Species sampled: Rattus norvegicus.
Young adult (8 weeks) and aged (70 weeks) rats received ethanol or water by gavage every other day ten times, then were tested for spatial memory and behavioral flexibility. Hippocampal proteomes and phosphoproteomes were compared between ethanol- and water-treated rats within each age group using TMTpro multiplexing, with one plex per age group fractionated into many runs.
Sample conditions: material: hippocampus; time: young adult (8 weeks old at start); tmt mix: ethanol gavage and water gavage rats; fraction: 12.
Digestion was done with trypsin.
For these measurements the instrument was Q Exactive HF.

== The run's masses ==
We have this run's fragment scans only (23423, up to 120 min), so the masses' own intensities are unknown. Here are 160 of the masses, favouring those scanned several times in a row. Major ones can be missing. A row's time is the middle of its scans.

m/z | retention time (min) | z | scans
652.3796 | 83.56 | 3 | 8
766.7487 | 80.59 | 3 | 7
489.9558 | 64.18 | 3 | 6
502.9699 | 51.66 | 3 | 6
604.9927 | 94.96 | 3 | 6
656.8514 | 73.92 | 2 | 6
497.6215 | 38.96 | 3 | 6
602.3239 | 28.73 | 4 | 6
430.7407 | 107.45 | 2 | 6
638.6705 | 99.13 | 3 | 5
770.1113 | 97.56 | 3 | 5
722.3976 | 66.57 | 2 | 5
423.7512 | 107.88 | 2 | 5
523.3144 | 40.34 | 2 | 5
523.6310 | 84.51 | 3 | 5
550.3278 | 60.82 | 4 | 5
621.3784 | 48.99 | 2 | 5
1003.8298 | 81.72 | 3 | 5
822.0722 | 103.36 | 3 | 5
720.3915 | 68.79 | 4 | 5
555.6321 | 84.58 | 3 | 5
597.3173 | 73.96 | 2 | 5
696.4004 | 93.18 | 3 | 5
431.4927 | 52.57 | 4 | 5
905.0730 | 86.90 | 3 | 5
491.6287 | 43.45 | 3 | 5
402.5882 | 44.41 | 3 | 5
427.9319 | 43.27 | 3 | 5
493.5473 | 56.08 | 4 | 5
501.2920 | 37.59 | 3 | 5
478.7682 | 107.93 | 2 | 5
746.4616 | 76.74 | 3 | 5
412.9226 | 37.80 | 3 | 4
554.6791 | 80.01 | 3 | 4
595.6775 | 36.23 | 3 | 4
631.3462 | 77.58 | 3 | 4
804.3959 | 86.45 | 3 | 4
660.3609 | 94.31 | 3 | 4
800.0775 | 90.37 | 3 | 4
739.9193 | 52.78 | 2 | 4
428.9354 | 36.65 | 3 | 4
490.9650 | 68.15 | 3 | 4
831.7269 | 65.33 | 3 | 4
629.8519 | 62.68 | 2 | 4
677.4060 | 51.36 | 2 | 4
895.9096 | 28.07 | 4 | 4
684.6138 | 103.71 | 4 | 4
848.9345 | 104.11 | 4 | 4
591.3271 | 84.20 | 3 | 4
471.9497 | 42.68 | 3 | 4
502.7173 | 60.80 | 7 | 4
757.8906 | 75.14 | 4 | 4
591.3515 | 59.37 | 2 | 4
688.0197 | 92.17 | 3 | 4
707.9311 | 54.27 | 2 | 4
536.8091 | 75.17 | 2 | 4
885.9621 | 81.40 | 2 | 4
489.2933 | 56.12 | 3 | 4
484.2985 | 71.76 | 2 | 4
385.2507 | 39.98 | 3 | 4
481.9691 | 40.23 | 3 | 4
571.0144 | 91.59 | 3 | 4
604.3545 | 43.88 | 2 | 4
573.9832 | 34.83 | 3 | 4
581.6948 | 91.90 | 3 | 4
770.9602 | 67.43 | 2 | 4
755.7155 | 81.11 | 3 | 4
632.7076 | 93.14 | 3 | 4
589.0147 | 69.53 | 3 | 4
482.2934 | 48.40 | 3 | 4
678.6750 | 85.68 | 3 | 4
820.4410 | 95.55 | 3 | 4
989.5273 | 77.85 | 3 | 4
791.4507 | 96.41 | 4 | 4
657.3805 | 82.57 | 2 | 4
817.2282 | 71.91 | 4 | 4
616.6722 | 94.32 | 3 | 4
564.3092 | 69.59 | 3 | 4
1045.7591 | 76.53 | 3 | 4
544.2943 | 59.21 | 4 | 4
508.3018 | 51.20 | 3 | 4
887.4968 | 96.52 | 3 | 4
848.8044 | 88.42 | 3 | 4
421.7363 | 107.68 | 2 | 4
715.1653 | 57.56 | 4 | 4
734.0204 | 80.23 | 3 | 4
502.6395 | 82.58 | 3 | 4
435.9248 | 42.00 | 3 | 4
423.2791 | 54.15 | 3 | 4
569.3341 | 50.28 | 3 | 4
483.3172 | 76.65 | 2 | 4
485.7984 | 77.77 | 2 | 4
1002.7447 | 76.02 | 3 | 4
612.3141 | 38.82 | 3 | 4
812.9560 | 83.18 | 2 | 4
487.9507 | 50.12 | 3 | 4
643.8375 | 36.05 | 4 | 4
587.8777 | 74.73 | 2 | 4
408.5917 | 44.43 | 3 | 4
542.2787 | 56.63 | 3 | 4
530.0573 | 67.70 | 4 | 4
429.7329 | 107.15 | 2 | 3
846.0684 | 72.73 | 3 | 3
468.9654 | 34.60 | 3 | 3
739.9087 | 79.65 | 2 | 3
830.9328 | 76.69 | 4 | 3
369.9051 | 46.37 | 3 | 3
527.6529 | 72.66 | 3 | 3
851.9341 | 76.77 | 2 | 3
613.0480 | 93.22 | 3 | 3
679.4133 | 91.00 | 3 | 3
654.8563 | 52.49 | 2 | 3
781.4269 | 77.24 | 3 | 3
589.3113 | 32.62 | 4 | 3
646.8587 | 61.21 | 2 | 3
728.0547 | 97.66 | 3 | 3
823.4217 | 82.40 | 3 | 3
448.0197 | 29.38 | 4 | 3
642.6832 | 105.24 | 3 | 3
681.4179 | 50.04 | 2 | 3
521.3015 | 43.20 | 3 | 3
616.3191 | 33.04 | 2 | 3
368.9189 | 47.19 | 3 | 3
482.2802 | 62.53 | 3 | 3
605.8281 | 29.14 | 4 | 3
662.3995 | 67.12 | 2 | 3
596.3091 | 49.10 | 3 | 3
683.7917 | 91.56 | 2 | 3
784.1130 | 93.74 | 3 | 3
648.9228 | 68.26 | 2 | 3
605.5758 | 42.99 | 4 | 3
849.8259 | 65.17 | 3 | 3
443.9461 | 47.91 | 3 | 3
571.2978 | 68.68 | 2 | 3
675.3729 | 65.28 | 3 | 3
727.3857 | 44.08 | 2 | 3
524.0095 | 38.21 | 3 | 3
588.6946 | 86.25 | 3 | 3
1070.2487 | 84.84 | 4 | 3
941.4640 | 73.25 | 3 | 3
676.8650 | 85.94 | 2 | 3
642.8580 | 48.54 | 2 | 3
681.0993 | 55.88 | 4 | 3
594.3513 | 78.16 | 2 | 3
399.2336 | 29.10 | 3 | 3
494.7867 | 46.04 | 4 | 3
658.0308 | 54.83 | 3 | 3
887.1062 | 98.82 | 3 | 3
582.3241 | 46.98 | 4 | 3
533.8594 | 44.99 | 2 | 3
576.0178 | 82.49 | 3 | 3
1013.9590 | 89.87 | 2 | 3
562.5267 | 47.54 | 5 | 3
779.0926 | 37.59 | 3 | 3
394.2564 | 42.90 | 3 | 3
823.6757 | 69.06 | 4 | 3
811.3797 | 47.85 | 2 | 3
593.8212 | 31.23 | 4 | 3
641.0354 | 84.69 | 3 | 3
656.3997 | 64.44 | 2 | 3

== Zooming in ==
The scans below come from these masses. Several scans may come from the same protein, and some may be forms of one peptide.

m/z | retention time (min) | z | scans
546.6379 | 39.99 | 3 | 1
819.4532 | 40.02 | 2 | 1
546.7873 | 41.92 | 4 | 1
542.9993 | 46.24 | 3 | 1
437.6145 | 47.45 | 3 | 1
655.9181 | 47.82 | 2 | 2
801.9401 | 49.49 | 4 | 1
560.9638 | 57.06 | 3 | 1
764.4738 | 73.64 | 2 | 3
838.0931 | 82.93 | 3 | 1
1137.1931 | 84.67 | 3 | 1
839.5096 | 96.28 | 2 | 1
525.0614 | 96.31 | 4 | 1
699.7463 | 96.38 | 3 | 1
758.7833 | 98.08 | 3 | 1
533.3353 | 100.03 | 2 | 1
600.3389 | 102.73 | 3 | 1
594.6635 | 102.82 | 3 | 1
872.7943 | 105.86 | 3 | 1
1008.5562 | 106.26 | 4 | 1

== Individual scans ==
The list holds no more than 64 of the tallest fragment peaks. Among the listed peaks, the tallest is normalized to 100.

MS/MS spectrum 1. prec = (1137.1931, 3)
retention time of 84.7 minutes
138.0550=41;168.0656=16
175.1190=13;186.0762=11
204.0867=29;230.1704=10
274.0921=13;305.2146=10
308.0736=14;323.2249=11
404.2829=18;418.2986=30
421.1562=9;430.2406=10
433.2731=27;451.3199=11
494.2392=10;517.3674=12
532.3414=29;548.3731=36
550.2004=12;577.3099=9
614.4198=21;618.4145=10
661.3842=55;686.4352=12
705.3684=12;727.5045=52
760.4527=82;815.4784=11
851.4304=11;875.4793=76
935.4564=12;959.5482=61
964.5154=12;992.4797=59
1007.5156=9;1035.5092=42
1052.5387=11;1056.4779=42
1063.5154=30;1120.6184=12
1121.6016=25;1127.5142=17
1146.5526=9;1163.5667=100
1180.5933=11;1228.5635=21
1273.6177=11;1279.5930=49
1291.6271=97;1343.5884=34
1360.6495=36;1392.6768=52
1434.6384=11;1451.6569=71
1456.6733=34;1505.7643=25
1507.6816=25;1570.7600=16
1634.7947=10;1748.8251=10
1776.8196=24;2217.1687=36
Ranking:
1. (+304.21)-QVEVDC(+57.02)QQC(+57.02)M(+15.99)LEILDTAGTEQFTAM(+15.99)R, probability 0.99
Source protein: Ras-related protein Rap-1A (Rap1a, P62836)
Annotated peaks: 175.1190: y1; 494.2392: y4; 1056.4779: y9; 1127.5142: y10; 1228.5635: y11; 1343.5884: y12; 1456.6733: y13; 433.2731: b1; 532.3414: b2; 661.3842: b3; 760.4527: b4; 875.4793: b5; 1035.5092: b6; 1163.5667: b7; 1291.6271: b8; 1451.6569: b9; 430.2406: y4-CH4SO; 577.3099: y5-CH4SO; 705.3684: y6-CH4SO; 935.4564: y8-CH4SO; 992.4797: y9-CH4SO; 1063.5154: y10-CH4SO; 1279.5930: y12-CH4SO; 1392.6768: y13-CH4SO; 1505.7643: y14-CH4SO; 1634.7947: y15-CH4SO; 1146.5526: b7-NH3; 1273.6177: b8-H2O; 1434.6384: b9-NH3; 1776.8196: b12-CH4SO; 1007.5156: a6; 308.0736: int. C(+57.02)M(+15.99); 421.1562: int. C(+57.02)M(+15.99)L; 550.2004: int. C(+57.02)M(+15.99)LE; 305.2146: cleaved tag

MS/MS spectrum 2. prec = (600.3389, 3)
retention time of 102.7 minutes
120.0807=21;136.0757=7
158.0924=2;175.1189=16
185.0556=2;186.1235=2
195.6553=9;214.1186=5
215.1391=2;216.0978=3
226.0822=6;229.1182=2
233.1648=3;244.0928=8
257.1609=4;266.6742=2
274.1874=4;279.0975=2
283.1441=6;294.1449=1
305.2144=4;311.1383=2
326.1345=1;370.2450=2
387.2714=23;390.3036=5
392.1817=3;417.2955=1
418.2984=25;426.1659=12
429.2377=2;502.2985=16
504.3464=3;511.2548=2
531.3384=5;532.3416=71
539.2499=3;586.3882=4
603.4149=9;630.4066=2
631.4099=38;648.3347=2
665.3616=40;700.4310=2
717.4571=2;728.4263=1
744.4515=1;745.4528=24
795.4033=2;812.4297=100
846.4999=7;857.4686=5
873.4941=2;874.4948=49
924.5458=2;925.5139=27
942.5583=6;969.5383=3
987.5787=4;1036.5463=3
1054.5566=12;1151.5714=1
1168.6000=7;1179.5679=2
Ranking:
1. (+304.21)-INVNEIFYDLVR, probability 0.99
Source protein: Ras-related protein Rap-1A (Rap1a, P62836) (or a close relative)
Annotated peaks: 175.1189: y1; 274.1874: y2; 387.2714: y3; 502.2985: y4; 665.3616: y5; 812.4297: y6; 925.5139: y7; 1054.5566: y8; 1168.6000: y9; 418.2984: b1; 532.3416: b2; 631.4099: b3; 745.4528: b4; 874.4948: b5; 987.5787: b6; 158.0924: y1-NH3; 257.1609: y2-NH3; 370.2450: y3-NH3; 648.3347: y5-NH3; 795.4033: y6-NH3; 1036.5463: y8-H2O; 1151.5714: y9-NH3; 728.4263: b4-NH3; 857.4686: b5-NH3; 390.3036: a1; 504.3464: a2; 603.4149: a3; 717.4571: a4; 846.4999: a5; 186.1235: int. NV-CO; 214.1186: int. NV; 216.0978: int. NE-CO; 226.0822: int. NE-H2O; 229.1182: int. DL; 244.0928: int. NE; 279.0975: int. YD; 283.1441: int. FY-CO; 311.1383: int. FY; 392.1817: int. YDL; 426.1659: int. FYD; 539.2499: int. IFYD; 120.0807: immonium F; 136.0757: immonium Y; 305.2144: cleaved tag

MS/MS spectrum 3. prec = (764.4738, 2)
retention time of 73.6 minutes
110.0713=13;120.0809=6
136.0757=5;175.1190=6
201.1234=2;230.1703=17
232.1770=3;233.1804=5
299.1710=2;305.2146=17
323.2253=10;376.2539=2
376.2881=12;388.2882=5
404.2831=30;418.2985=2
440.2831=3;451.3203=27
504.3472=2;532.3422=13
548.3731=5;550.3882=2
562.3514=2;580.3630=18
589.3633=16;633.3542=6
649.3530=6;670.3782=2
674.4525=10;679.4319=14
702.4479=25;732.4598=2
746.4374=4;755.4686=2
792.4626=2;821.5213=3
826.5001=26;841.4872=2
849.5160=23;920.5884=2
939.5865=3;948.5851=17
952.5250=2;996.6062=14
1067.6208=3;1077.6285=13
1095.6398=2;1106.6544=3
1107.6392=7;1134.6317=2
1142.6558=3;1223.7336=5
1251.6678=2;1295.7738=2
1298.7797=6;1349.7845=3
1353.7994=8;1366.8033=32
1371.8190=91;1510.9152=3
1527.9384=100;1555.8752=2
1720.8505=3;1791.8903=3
Ranking:
1. (+304.21)-VQGIFVEK(+304.21), probability 0.99
Source protein: Ras-related protein Rap-1A (Rap1a, P62836) (or a close relative)
Annotated peaks: 451.3203: y1; 580.3630: y2; 679.4319: y3; 826.5001: y4; 939.5865: y5; 996.6062: y6; 404.2831: b1; 532.3422: b2; 589.3633: b3; 702.4479: b4; 849.5160: b5; 948.5851: b6; 1077.6285: b7; 562.3514: y2-H2O; 1106.6544: y7-H2O; 1107.6392: y7-NH3; 376.2881: a1; 504.3472: a2; 674.4525: a4; 821.5213: a5; 920.5884: a6; 755.4686: parent-H2O 2+; 1527.9384: parent; 299.1710: int. QGI; 120.0809: immonium F; 305.2146: cleaved tag

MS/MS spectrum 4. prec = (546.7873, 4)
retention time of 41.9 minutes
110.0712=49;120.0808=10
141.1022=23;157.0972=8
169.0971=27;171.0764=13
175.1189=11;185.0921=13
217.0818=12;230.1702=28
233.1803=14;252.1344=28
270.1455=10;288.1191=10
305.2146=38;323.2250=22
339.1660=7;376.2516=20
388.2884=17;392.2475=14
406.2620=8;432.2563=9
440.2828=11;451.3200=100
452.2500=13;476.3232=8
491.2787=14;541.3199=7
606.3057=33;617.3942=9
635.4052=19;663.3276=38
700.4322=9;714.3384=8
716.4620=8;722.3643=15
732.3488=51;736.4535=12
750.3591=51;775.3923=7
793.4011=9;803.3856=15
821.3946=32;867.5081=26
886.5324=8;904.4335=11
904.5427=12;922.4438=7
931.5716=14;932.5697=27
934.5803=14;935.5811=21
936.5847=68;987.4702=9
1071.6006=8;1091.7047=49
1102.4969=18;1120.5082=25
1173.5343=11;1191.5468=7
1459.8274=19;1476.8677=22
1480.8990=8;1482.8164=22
Ranking:
1. (+304.21)-EGDGSATTDAAPATSPK(+304.21), probability 0.99
Source protein: Neuromodulin (Gap43, P07936)
Annotated peaks: 451.3200: y1; 635.4052: y3; 736.4535: y4; 904.5427: y6; 491.2787: b2; 606.3057: b3; 663.3276: b4; 750.3591: b5; 821.3946: b6; 922.4438: b7; 617.3942: y3-H2O; 886.5324: y6-H2O; 732.3488: b5-H2O; 803.3856: b6-H2O; 904.4335: b7-H2O; 1120.5082: b9-H2O; 1191.5468: b10-H2O; 406.2620: a1; 722.3643: a5; 793.4011: a6; 252.1344: int. PAT-H2O; 270.1455: int. PAT; 288.1191: int. TDA; 305.2146: cleaved tag

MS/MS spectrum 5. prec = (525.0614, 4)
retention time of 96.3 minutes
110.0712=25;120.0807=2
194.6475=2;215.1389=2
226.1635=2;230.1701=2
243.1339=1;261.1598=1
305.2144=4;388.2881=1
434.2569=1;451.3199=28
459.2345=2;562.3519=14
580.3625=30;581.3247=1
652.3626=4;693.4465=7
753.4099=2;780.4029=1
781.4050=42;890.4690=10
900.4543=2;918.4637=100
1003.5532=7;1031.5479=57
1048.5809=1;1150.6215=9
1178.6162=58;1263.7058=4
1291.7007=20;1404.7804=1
Ranking:
1. (+304.21)-EFAEHIFLLLEK(+304.21), probability 0.99
Source protein: N-acylneuraminate cytidylyltransferase (Cmas, P69060)
Annotated peaks: 451.3199: y1; 226.1635: y1 2+; 580.3625: y2; 693.4465: y3; 434.2569: b1; 581.3247: b2; 652.3626: b3; 781.4050: b4; 918.4637: b5; 1031.5479: b6; 1178.6162: b7; 1291.7007: b8; 1404.7804: b9; 562.3519: y2-H2O; 900.4543: b5-H2O; 753.4099: a4; 890.4690: a5; 1003.5532: a6; 1150.6215: a7; 1263.7058: a8; 215.1389: int. LE-CO; 243.1339: int. LE; 261.1598: int. IF; 110.0712: immonium H; 120.0807: immonium F; 305.2144: cleaved tag

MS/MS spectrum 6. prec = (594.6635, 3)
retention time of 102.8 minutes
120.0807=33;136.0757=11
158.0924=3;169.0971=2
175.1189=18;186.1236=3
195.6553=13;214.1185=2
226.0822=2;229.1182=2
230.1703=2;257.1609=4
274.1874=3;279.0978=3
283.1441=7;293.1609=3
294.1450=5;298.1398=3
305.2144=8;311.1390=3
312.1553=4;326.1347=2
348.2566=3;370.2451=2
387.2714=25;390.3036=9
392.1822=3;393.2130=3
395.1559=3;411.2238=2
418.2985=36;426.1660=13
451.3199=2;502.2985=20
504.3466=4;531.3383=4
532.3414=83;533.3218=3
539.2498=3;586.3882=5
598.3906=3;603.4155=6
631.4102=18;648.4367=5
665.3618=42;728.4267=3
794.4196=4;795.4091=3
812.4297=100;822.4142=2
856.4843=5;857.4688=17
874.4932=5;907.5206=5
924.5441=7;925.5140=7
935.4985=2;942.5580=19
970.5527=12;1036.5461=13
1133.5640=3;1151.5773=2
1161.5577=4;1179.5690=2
Compared with scan 2, the neutral mass is about 17.03 Da lighter. Recurring here: that scan's b3, y1, y2, y3, y4, y5, y6 and y7. Moved by the same mass: that scan's b4 to 728.4267, b5 to 857.4688, b6 to 970.5527, y9 to 1151.5773.
Ranking:
1. (+304.21)-INVN(-17.03)EIFYDLVR, probability 0.75
Source protein: Ras-related protein Rap-1A (Rap1a, P62836) (or a close relative), if the peptide is right
Annotated peaks: 175.1189: y1; 274.1874: y2; 387.2714: y3; 502.2985: y4; 665.3618: y5; 812.4297: y6; 925.5140: y7; 1151.5773: y9; 418.2985: b1; 532.3414: b2; 631.4102: b3; 728.4267: b4; 857.4688: b5; 970.5527: b6; 158.0924: y1-NH3; 257.1609: y2-NH3; 370.2451: y3-NH3; 794.4196: y6-H2O; 795.4091: y6-NH3; 1036.5461: y8-H2O; 1133.5640: y9-H2O; 390.3036: a1; 504.3466: a2; 603.4155: a3; 942.5580: a6; 186.1236: int. NV-CO; 214.1185: int. NV; 229.1182: int. DL; 279.0978: int. YD; 283.1441: int. FY-CO; 311.1390: int. FY; 326.1347: int. VN(-17.03)E; 392.1822: int. YDL; 426.1660: int. FYD; 539.2498: int. IFYD; 120.0807: immonium F; 136.0757: immonium Y; 305.2144: cleaved tag

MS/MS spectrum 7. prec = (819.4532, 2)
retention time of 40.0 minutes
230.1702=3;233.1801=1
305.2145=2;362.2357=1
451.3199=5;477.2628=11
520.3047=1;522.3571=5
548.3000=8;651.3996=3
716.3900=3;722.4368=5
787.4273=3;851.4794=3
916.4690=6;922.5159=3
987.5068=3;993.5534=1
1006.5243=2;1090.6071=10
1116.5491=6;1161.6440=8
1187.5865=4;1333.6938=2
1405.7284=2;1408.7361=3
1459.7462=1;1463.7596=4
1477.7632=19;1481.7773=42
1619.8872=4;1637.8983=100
Ranking:
1. (+304.21)-GDAPAAEAEAK(+304.21), probability 0.99
Source protein: Neuromodulin (Gap43, P07936)
Annotated peaks: 451.3199: y1; 522.3571: y2; 651.3996: y3; 722.4368: y4; 851.4794: y5; 922.5159: y6; 993.5534: y7; 1090.6071: y8; 1161.6440: y9; 362.2357: b1; 477.2628: b2; 548.3000: b3; 716.3900: b5; 787.4273: b6; 916.4690: b7; 987.5068: b8; 1116.5491: b9; 1187.5865: b10; 520.3047: a3; 1637.8983: parent; 305.2145: cleaved tag

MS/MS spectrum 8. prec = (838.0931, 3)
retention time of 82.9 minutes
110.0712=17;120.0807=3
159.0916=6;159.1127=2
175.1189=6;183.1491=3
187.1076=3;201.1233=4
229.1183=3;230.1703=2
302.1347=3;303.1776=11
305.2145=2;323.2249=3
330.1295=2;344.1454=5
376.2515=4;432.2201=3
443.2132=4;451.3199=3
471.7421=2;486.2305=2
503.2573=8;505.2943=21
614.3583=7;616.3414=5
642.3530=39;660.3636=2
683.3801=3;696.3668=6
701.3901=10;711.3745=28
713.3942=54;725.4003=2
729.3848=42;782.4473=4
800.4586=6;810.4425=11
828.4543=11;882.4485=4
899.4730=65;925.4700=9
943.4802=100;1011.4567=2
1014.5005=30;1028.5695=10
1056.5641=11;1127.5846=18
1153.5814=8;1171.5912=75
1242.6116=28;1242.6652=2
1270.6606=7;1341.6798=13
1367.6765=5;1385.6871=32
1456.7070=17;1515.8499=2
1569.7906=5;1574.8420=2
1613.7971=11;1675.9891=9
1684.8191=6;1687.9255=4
Ranking:
1. (+304.21)-AEHSVDIDVDIDWPIAEQR, probability 0.99
Source protein: N-acylneuraminate cytidylyltransferase (Cmas, P69060)
Annotated peaks: 175.1189: y1; 303.1776: y2; 432.2201: y3; 503.2573: y4; 616.3414: y5; 713.3942: y6; 899.4730: y7; 1014.5005: y8; 1127.5846: y9; 1242.6116: y10; 1341.6798: y11; 1456.7070: y12; 1569.7906: y13; 1684.8191: y14; 376.2515: b1; 505.2943: b2; 642.3530: b3; 729.3848: b4; 828.4543: b5; 943.4802: b6; 1056.5641: b7; 1171.5912: b8; 1270.6606: b9; 1385.6871: b10; 1613.7971: b12; 486.2305: y4-NH3; 696.3668: y6-NH3; 882.4485: y7-NH3; 711.3745: b4-H2O; 810.4425: b5-H2O; 925.4700: b6-H2O; 1153.5814: b8-H2O; 1367.6765: b10-H2O; 614.3583: a3; 701.3901: a4; 800.4586: a5; 1028.5695: a7; 1242.6652: a9; 159.1127: int. SV-CO; 187.1076: int. SV; 201.1233: int. DI-CO; 229.1183: int. DI; 302.1347: int. SVD; 330.1295: int. DVD; 344.1454: int. DID; 443.2132: int. VDID; 110.0712: immonium H; 159.0916: immonium W; 305.2145: cleaved tag

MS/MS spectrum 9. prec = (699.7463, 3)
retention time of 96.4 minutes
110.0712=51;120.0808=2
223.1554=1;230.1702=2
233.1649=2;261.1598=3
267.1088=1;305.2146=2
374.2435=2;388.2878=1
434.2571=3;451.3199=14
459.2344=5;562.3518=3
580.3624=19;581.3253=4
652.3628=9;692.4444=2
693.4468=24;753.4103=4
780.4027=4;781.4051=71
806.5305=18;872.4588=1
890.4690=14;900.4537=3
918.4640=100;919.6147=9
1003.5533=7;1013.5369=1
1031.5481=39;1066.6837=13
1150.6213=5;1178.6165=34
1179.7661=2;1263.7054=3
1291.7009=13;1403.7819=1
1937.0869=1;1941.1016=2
The same neutral mass as scan 5, in a different charge state and at about the same time. Shared peaks include that scan's b4, b5, b6, b7, b8, y1, y2 and y3.
Ranking:
1. (+304.21)-EFAEHIFLLLEK(+304.21), probability 0.99
Source protein: N-acylneuraminate cytidylyltransferase (Cmas, P69060)
Annotated peaks: 451.3199: y1; 580.3624: y2; 693.4468: y3; 806.5305: y4; 919.6147: y5; 1066.6837: y6; 1179.7661: y7; 434.2571: b1; 581.3253: b2; 652.3628: b3; 781.4051: b4; 918.4640: b5; 1031.5481: b6; 1178.6165: b7; 1291.7009: b8; 562.3518: y2-H2O; 900.4537: b5-H2O; 1013.5369: b6-H2O; 753.4103: a4; 890.4690: a5; 1003.5533: a6; 1150.6213: a7; 1263.7054: a8; 233.1649: int. IF-CO; 261.1598: int. IF; 267.1088: int. EH; 374.2435: int. IFL; 110.0712: immonium H; 120.0808: immonium F; 305.2146: cleaved tag

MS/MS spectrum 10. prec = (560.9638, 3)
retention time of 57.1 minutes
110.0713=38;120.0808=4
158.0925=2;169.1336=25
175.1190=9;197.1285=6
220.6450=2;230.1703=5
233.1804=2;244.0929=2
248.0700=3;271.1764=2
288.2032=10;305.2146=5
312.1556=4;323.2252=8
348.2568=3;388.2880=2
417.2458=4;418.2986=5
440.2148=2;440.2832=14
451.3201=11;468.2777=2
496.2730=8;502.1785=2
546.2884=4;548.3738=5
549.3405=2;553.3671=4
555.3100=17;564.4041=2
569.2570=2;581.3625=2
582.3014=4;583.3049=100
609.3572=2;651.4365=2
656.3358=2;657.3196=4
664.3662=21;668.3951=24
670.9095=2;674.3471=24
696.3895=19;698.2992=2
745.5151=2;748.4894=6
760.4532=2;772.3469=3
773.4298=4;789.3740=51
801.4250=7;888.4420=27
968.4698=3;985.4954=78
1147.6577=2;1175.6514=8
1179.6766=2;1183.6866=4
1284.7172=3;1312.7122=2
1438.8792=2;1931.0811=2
Ranking:
1. (+304.21)-DYIPVDQEELR, probability 0.98
Source protein: Cytoplasmic dynein 1 heavy chain 1 (Dync1h1, P38650)
Annotated peaks: 175.1190: y1; 288.2032: y2; 417.2458: y3; 546.2884: y4; 674.3471: y5; 789.3740: y6; 888.4420: y7; 985.4954: y8; 583.3049: b2; 696.3895: b3; 158.0925: y1-NH3; 271.1764: y2-NH3; 656.3358: y5-H2O; 657.3196: y5-NH3; 772.3469: y6-NH3; 968.4698: y8-NH3; 555.3100: a2; 668.3951: a3; 169.1336: int. PV-CO; 197.1285: int. PV; 244.0929: int. DQ; 312.1556: int. PVD; 440.2148: int. PVDQ; 502.1785: int. DQEE; 569.2570: int. PVDQE; 698.2992: int. PVDQEE; 305.2146: cleaved tag

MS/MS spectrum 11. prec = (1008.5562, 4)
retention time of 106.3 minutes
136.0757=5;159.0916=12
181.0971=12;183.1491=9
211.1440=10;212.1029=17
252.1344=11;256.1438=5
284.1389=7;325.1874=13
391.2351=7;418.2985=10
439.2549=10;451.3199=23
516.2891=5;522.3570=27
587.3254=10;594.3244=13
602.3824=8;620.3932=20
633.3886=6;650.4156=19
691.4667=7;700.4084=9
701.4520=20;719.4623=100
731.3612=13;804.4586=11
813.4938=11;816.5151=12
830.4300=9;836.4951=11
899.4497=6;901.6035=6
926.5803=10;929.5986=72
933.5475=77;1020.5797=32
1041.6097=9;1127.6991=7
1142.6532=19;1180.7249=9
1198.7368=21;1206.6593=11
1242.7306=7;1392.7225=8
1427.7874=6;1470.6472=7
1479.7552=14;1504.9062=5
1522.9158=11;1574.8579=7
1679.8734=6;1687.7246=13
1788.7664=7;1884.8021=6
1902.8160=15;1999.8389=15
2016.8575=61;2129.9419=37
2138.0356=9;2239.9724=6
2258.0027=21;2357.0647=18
Ranking:
1. (+304.21)-ITTVPLPTAPNIPIIDYEVSISGEWSPWQAK(+304.21), probability 0.99
Source protein: Cytoplasmic dynein 1 heavy chain 1 (Dync1h1, P38650)
Annotated peaks: 451.3199: y1; 522.3570: y2; 650.4156: y3; 836.4951: y4; 933.5475: y5; 1020.5797: y6; 1206.6593: y7; 1392.7225: y9; 1479.7552: y10; 1679.8734: y12; 418.2985: b1; 620.3932: b3; 719.4623: b4; 816.5151: b5; 929.5986: b6; 1127.6991: b8; 1198.7368: b9; 1522.9158: b12; 633.3886: y3-NH3; 602.3824: b3-H2O; 701.4520: b4-H2O; 1180.7249: b9-H2O; 1504.9062: b12-H2O; 691.4667: a4; 901.6035: a6; 183.1491: int. PL-CO; 211.1440: int. PL; 212.1029: int. PN; 256.1438: int. PW-CO; 284.1389: int. PW; 325.1874: int. PNI; 439.2549: int. PIID; 594.3244: int. PTAPNI; 731.3612: int. PIIDYE; 136.0757: immonium Y; 159.0916: immonium W

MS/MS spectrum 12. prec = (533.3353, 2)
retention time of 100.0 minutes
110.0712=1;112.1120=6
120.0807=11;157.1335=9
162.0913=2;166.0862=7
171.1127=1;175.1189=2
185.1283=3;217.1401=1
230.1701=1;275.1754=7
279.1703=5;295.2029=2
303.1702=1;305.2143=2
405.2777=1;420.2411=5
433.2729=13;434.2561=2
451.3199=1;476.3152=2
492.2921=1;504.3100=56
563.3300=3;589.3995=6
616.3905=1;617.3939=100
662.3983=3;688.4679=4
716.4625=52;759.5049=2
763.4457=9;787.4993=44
Ranking:
1. (+304.21)-QALVAIF, probability 0.99
Source protein: Cytoplasmic dynein 1 heavy chain 1 (Dync1h1, P38650)
Annotated peaks: 166.0862: y1; 279.1703: y2; 433.2729: b1; 504.3100: b2; 617.3939: b3; 716.4625: b4; 787.4993: b5; 405.2777: a1; 476.3152: a2; 589.3995: a3; 688.4679: a4; 759.5049: a5; 157.1335: int. AL-CO; 171.1127: int. VA; 185.1283: int. AL; 120.0807: immonium F; 305.2143: cleaved tag

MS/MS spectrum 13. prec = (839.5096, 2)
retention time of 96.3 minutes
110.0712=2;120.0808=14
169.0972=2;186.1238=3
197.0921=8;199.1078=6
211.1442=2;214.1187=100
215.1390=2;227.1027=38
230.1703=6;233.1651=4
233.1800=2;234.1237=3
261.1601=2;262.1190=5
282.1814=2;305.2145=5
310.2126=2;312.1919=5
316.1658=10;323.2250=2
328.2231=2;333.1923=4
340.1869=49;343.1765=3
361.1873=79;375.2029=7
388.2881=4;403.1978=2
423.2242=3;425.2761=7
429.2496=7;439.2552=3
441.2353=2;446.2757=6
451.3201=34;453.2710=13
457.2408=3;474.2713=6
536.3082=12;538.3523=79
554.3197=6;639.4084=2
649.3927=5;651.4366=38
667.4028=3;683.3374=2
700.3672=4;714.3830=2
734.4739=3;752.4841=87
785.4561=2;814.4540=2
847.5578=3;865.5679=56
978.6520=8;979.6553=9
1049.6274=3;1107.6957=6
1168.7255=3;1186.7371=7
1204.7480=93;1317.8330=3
Ranking:
1. VNFLPEIITLSK(+304.21), probability 0.99
Source protein: Cytoplasmic dynein 1 heavy chain 1 (Dync1h1, P38650)
Annotated peaks: 451.3201: y1; 538.3523: y2; 651.4366: y3; 752.4841: y4; 865.5679: y5; 978.6520: y6; 1107.6957: y7; 1204.7480: y8; 1317.8330: y9; 214.1187: b2; 361.1873: b3; 474.2713: b4; 700.3672: b6; 734.4739: y4-H2O; 847.5578: y5-H2O; 1186.7371: y8-H2O; 197.0921: b2-NH3; 343.1765: b3-H2O; 457.2408: b4-NH3; 683.3374: b6-NH3; 186.1238: a2; 333.1923: a3; 446.2757: a4; 199.1078: int. PE-CO; 211.1442: int. LP; 215.1390: int. IT; 227.1027: int. PE; 233.1651: int. FL-CO; 234.1237: int. NF-CO; 261.1601: int. FL; 262.1190: int. NF; 310.2126: int. IIT-H2O; 328.2231: int. IIT; 340.1869: int. LPE; 375.2029: int. NFL; 453.2710: int. LPEI; 554.3197: int. PEIIT; 667.4028: int. PEIITL; 120.0808: immonium F; 305.2145: cleaved tag; 979.6553: y6 isotope

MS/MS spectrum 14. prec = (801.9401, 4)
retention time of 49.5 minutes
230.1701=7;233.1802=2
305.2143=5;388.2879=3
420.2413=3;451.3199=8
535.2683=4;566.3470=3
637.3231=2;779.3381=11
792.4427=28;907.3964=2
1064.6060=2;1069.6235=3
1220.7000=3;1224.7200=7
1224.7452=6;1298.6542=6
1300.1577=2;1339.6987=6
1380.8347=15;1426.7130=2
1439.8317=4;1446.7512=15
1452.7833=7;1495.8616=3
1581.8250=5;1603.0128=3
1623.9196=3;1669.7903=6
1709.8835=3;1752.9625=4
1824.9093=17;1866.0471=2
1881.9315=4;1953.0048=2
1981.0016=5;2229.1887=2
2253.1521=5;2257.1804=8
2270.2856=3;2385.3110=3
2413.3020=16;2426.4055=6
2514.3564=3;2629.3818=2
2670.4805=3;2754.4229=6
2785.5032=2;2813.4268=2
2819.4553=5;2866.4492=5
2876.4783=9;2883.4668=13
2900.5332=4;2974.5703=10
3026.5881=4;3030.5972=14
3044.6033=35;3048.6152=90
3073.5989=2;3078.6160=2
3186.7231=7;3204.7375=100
Ranking:
1. (+304.21)-N(+0.98)DEDQK(+304.21)IEQDGVK(+304.21)PEDK(+304.21), probability 0.99
Source protein: Neuromodulin (Gap43, P07936)
Annotated peaks: 451.3199: y1; 566.3470: y2; 792.4427: y4; 1224.7452: y5; 1380.8347: y7; 1495.8616: y8; 1623.9196: y9; 1752.9625: y10; 1866.0471: y11; 2426.4055: y13; 2670.4805: y15; 2785.5032: y16; 420.2413: b1; 535.2683: b2; 779.3381: b4; 907.3964: b5; 1339.6987: b6; 1452.7833: b7; 1581.8250: b8; 1709.8835: b9; 1824.9093: b10; 1881.9315: b11; 1981.0016: b12; 2413.3020: b13; 2754.4229: b16; 1953.0048: a12; 2385.3110: a13; 3204.7375: parent; 305.2143: cleaved tag

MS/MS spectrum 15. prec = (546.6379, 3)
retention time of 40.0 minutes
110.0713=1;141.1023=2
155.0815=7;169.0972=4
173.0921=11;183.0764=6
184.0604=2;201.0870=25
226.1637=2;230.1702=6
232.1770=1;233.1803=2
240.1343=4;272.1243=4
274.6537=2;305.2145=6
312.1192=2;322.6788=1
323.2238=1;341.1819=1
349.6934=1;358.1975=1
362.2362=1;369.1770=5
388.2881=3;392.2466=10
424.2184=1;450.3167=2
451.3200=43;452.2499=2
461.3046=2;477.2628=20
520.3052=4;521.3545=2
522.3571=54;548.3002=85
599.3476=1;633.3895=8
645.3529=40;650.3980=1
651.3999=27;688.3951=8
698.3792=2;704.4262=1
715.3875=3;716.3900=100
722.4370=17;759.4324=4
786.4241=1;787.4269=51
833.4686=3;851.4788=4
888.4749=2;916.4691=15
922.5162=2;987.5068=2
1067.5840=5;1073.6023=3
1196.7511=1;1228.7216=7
The same neutral mass as scan 7, at another charge and at about the same time. Shared peaks include that scan's b7, b8, y1, y2, y3, y4, y5 and y6.
Ranking:
1. (+304.21)-GDAPAAEAEAK(+304.21), probability 0.99
Source protein: Neuromodulin (Gap43, P07936)
Annotated peaks: 451.3200: y1; 226.1637: y1 2+; 522.3571: y2; 651.3999: y3; 722.4370: y4; 851.4788: y5; 922.5162: y6; 362.2362: b1; 477.2628: b2; 548.3002: b3; 645.3529: b4; 716.3900: b5; 787.4269: b6; 916.4691: b7; 987.5068: b8; 633.3895: y3-H2O; 704.4262: y4-H2O; 833.4686: y5-H2O; 698.3792: b5-H2O; 520.3052: a3; 688.3951: a5; 759.4324: a6; 888.4749: a7; 141.1023: int. AP-CO; 169.0972: int. AP; 173.0921: int. AE-CO; 183.0764: int. AE-H2O; 201.0870: int. AE; 240.1343: int. APA; 272.1243: int. AAE; 369.1770: int. PAAE; 305.2145: cleaved tag

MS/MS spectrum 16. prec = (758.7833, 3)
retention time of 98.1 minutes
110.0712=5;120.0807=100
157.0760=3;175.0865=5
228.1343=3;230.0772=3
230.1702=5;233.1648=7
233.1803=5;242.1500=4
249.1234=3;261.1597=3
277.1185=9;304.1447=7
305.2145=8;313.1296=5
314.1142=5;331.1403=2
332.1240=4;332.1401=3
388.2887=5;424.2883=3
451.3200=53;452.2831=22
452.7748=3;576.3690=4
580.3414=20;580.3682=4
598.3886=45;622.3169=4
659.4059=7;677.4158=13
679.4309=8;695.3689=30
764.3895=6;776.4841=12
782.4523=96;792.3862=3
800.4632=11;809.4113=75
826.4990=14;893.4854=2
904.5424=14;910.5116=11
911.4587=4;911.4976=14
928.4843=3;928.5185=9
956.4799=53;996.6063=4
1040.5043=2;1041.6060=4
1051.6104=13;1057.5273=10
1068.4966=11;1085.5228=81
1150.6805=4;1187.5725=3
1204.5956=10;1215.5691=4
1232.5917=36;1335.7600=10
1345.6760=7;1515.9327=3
Against scan 3, this peptide measures about 746.40 Da heavier. Shared peaks include scan 3's y1, y2, y3, y4 and y6. Moved by the same mass: that scan's b1 to 1150.6805 (b8 here), b3 to 1335.7600 (b10 here).
Ranking:
1. (+304.21)-SALTVQFVQGIFVEK(+304.21), probability 0.99
Source protein: Ras-related protein Rap-1A (Rap1a, P62836) (or a close relative)
Annotated peaks: 451.3200: y1; 580.3682: y2; 679.4309: y3; 826.4990: y4; 996.6063: y6; 576.3690: b3; 677.4158: b4; 776.4841: b5; 904.5424: b6; 1051.6104: b7; 1150.6805: b8; 1335.7600: b10; 659.4059: b4-H2O; 120.0807: immonium F; 305.2145: cleaved tag

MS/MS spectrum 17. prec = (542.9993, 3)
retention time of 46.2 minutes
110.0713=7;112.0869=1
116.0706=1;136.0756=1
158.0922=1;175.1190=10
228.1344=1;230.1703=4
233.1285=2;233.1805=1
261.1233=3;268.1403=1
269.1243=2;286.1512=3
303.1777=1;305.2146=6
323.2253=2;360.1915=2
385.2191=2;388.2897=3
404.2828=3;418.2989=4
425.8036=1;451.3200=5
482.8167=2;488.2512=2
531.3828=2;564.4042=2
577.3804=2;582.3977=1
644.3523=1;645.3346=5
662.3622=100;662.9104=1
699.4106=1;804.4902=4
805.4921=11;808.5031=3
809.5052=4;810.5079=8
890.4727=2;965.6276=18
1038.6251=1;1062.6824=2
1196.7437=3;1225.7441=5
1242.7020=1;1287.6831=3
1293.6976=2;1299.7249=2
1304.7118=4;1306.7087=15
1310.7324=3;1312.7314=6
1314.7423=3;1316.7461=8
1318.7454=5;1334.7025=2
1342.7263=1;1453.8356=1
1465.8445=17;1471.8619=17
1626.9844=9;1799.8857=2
Ranking:
1. (+304.21)-K(+304.21)LDPYVQR, probability 0.99
Source protein: Cytoplasmic dynein 1 heavy chain 1 (Dync1h1, P38650)
Annotated peaks: 175.1190: y1; 303.1777: y2; 662.3622: y5; 890.4727: y7; 425.8036: b2 2+; 965.6276: b3; 1062.6824: b4; 1225.7441: b5; 662.9104: b6 2+; 158.0922: y1-NH3; 286.1512: y2-NH3; 385.2191: y3-NH3; 645.3346: y5-NH3; 1626.9844: parent; 228.1344: int. VQ; 233.1285: int. PY-CO; 261.1233: int. PY; 360.1915: int. PYV; 488.2512: int. PYVQ; 112.0869: immonium R-NH3; 136.0756: immonium Y; 305.2146: cleaved tag

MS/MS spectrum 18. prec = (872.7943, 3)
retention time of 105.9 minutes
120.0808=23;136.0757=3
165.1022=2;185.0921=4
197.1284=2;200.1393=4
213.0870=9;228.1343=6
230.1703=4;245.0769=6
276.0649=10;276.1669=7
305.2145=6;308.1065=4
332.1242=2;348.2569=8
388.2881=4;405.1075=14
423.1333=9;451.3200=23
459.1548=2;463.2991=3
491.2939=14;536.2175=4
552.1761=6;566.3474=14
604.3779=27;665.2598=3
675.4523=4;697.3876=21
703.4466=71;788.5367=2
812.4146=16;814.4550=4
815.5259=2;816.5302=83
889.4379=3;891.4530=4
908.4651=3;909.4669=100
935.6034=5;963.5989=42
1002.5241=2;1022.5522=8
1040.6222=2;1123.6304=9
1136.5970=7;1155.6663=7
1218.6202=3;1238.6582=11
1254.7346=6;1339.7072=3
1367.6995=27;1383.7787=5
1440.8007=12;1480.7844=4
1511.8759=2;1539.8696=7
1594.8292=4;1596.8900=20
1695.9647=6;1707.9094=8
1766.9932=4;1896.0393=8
Ranking:
1. (+304.21)-WLVLFC(+57.02)DEINLPDMDK(+304.21), probability 0.99
Source protein: Cytoplasmic dynein 1 heavy chain 1 (Dync1h1, P38650)
Annotated peaks: 451.3200: y1; 566.3474: y2; 697.3876: y3; 812.4146: y4; 909.4669: y5; 1022.5522: y6; 1136.5970: y7; 491.2939: b1; 604.3779: b2; 703.4466: b3; 816.5302: b4; 963.5989: b5; 1123.6304: b6; 1238.6582: b7; 1367.6995: b8; 1480.7844: b9; 1594.8292: b10; 1707.9094: b11; 891.4530: y5-H2O; 463.2991: a1; 675.4523: a3; 788.5367: a4; 935.6034: a5; 1339.7072: a8; 185.0921: int. PD-CO; 200.1393: int. IN-CO; 213.0870: int. PD; 228.1343: int. IN; 245.0769: int. DE; 276.0649: int. C(+57.02)D; 308.1065: int. FC(+57.02); 405.1075: int. C(+57.02)DE; 423.1333: int. FC(+57.02)D; 459.1548: int. PDMD; 536.2175: int. LFC(+57.02)D; 552.1761: int. FC(+57.02)DE; 120.0808: immonium F; 305.2145: cleaved tag

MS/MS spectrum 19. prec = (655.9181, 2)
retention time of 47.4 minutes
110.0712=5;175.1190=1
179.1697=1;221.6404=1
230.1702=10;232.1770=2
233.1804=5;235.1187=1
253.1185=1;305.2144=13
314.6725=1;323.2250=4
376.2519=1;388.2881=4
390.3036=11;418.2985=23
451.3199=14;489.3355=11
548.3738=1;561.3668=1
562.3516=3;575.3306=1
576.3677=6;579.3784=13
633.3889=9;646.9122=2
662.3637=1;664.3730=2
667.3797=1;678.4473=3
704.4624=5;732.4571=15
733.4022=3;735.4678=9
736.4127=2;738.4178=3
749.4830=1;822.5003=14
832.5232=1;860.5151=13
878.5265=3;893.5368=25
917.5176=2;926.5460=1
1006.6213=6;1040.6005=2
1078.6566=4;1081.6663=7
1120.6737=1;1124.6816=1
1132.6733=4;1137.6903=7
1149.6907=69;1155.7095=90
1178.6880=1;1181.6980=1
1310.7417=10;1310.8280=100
Ranking:
1. (+304.21)-IASGVQK(+304.21), probability 0.99
Source protein: Laminin subunit gamma-1 (Lamc1, F1MAA7)
Annotated peaks: 451.3199: y1; 579.3784: y2; 678.4473: y3; 735.4678: y4; 822.5003: y5; 893.5368: y6; 418.2985: b1; 489.3355: b2; 576.3677: b3; 633.3889: b4; 732.4571: b5; 860.5151: b6; 561.3668: y2-H2O; 562.3516: y2-NH3; 390.3036: a1; 548.3738: a3; 704.4624: a5; 832.5232: a6; 646.9122: parent-H2O 2+; 1310.8280: parent; 305.2144: cleaved tag

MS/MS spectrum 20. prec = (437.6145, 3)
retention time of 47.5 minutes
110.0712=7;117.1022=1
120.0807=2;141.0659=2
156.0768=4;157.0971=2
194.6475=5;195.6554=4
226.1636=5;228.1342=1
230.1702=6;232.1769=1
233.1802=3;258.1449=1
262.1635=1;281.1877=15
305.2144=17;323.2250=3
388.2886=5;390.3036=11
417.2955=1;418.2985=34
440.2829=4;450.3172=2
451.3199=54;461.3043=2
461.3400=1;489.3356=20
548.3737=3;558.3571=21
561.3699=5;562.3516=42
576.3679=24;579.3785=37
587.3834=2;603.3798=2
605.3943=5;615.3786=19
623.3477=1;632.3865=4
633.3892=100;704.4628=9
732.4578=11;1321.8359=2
The same neutral mass as scan 19, in a different charge state and at about the same time. Shared peaks include that scan's b1, b2, b3, b4, b5, y1 and y2.
Ranking:
1. (+304.21)-IASGVQK(+304.21), probability 0.99
Source protein: Laminin subunit gamma-1 (Lamc1, F1MAA7)
Annotated peaks: 451.3199: y1; 226.1636: y1 2+; 579.3785: y2; 418.2985: b1; 489.3356: b2; 576.3679: b3; 633.3892: b4; 732.4578: b5; 561.3699: y2-H2O; 562.3516: y2-NH3; 558.3571: b3-H2O; 615.3786: b4-H2O; 390.3036: a1; 461.3400: a2; 548.3737: a3; 605.3943: a4; 704.4628: a5; 157.0971: int. GV; 228.1342: int. VQ; 305.2144: cleaved tag

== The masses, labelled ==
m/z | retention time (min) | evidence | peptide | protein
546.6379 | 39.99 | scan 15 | (+304.21)-GDAPAAEAEAK(+304.21) | Gap43
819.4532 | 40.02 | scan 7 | (+304.21)-GDAPAAEAEAK(+304.21) | Gap43
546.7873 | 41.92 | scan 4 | (+304.21)-EGDGSATTDAAPATSPK(+304.21) | Gap43
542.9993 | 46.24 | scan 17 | (+304.21)-K(+304.21)LDPYVQR | Dync1h1
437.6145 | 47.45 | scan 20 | (+304.21)-IASGVQK(+304.21) | Lamc1
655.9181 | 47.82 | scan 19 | (+304.21)-IASGVQK(+304.21) | Lamc1
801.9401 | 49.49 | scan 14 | (+304.21)-N(+0.98)DEDQK(+304.21)IEQDGVK(+304.21)PEDK(+304.21) | Gap43
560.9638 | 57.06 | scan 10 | (+304.21)-DYIPVDQEELR | Dync1h1
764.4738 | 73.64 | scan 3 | (+304.21)-VQGIFVEK(+304.21) | Rap1a (or a close relative)
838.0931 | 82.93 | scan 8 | (+304.21)-AEHSVDIDVDIDWPIAEQR | Cmas
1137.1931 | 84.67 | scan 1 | (+304.21)-QVEVDC(+57.02)QQC(+57.02)M(+15.99)LEILDTAGTEQFTAM(+15.99)R | Rap1a
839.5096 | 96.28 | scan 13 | VNFLPEIITLSK(+304.21) | Dync1h1
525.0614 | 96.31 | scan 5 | (+304.21)-EFAEHIFLLLEK(+304.21) | Cmas
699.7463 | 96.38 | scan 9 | (+304.21)-EFAEHIFLLLEK(+304.21) | Cmas
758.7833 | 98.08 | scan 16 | (+304.21)-SALTVQFVQGIFVEK(+304.21) | Rap1a (or a close relative)
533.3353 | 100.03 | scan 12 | (+304.21)-QALVAIF | Dync1h1
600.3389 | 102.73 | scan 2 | (+304.21)-INVNEIFYDLVR | Rap1a (or a close relative)
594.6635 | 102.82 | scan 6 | (+304.21)-INVN(-17.03)EIFYDLVR (uncertain) | Rap1a (or a close relative), if the peptide is right
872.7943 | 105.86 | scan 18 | (+304.21)-WLVLFC(+57.02)DEINLPDMDK(+304.21) | Dync1h1
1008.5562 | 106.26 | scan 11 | (+304.21)-ITTVPLPTAPNIPIIDYEVSISGEWSPWQAK(+304.21) | Dync1h1

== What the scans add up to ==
- Scans 1, 2, 3 and 16: 4 peptides of Ras-related protein Rap-1A (Rap1a, P62836). These scans cover residues 17-31, 43-68 and 152-163 of its 184 residues. 3 of the peptides could also come from a close relative. Scan 6 may belong here too.
- Scans 4, 7, 14 and 15: 3 peptides of Neuromodulin (Gap43, P07936). These scans cover residues 14-30, 57-67 and 82-98 of its 226 residues.
- Scans 5, 8 and 9: 2 peptides of N-acylneuraminate cytidylyltransferase (Cmas, P69060). These scans cover residues 240-258 and 414-425 of its 432 residues.
- Scans 10, 11, 12, 13, 17 and 18: 6 peptides of Cytoplasmic dynein 1 heavy chain 1 (Dync1h1, P38650). These scans cover residues 353-359, 735-746, 826-833, 2519-2549, 2656-2671 and 2878-2888 of its 4644 residues.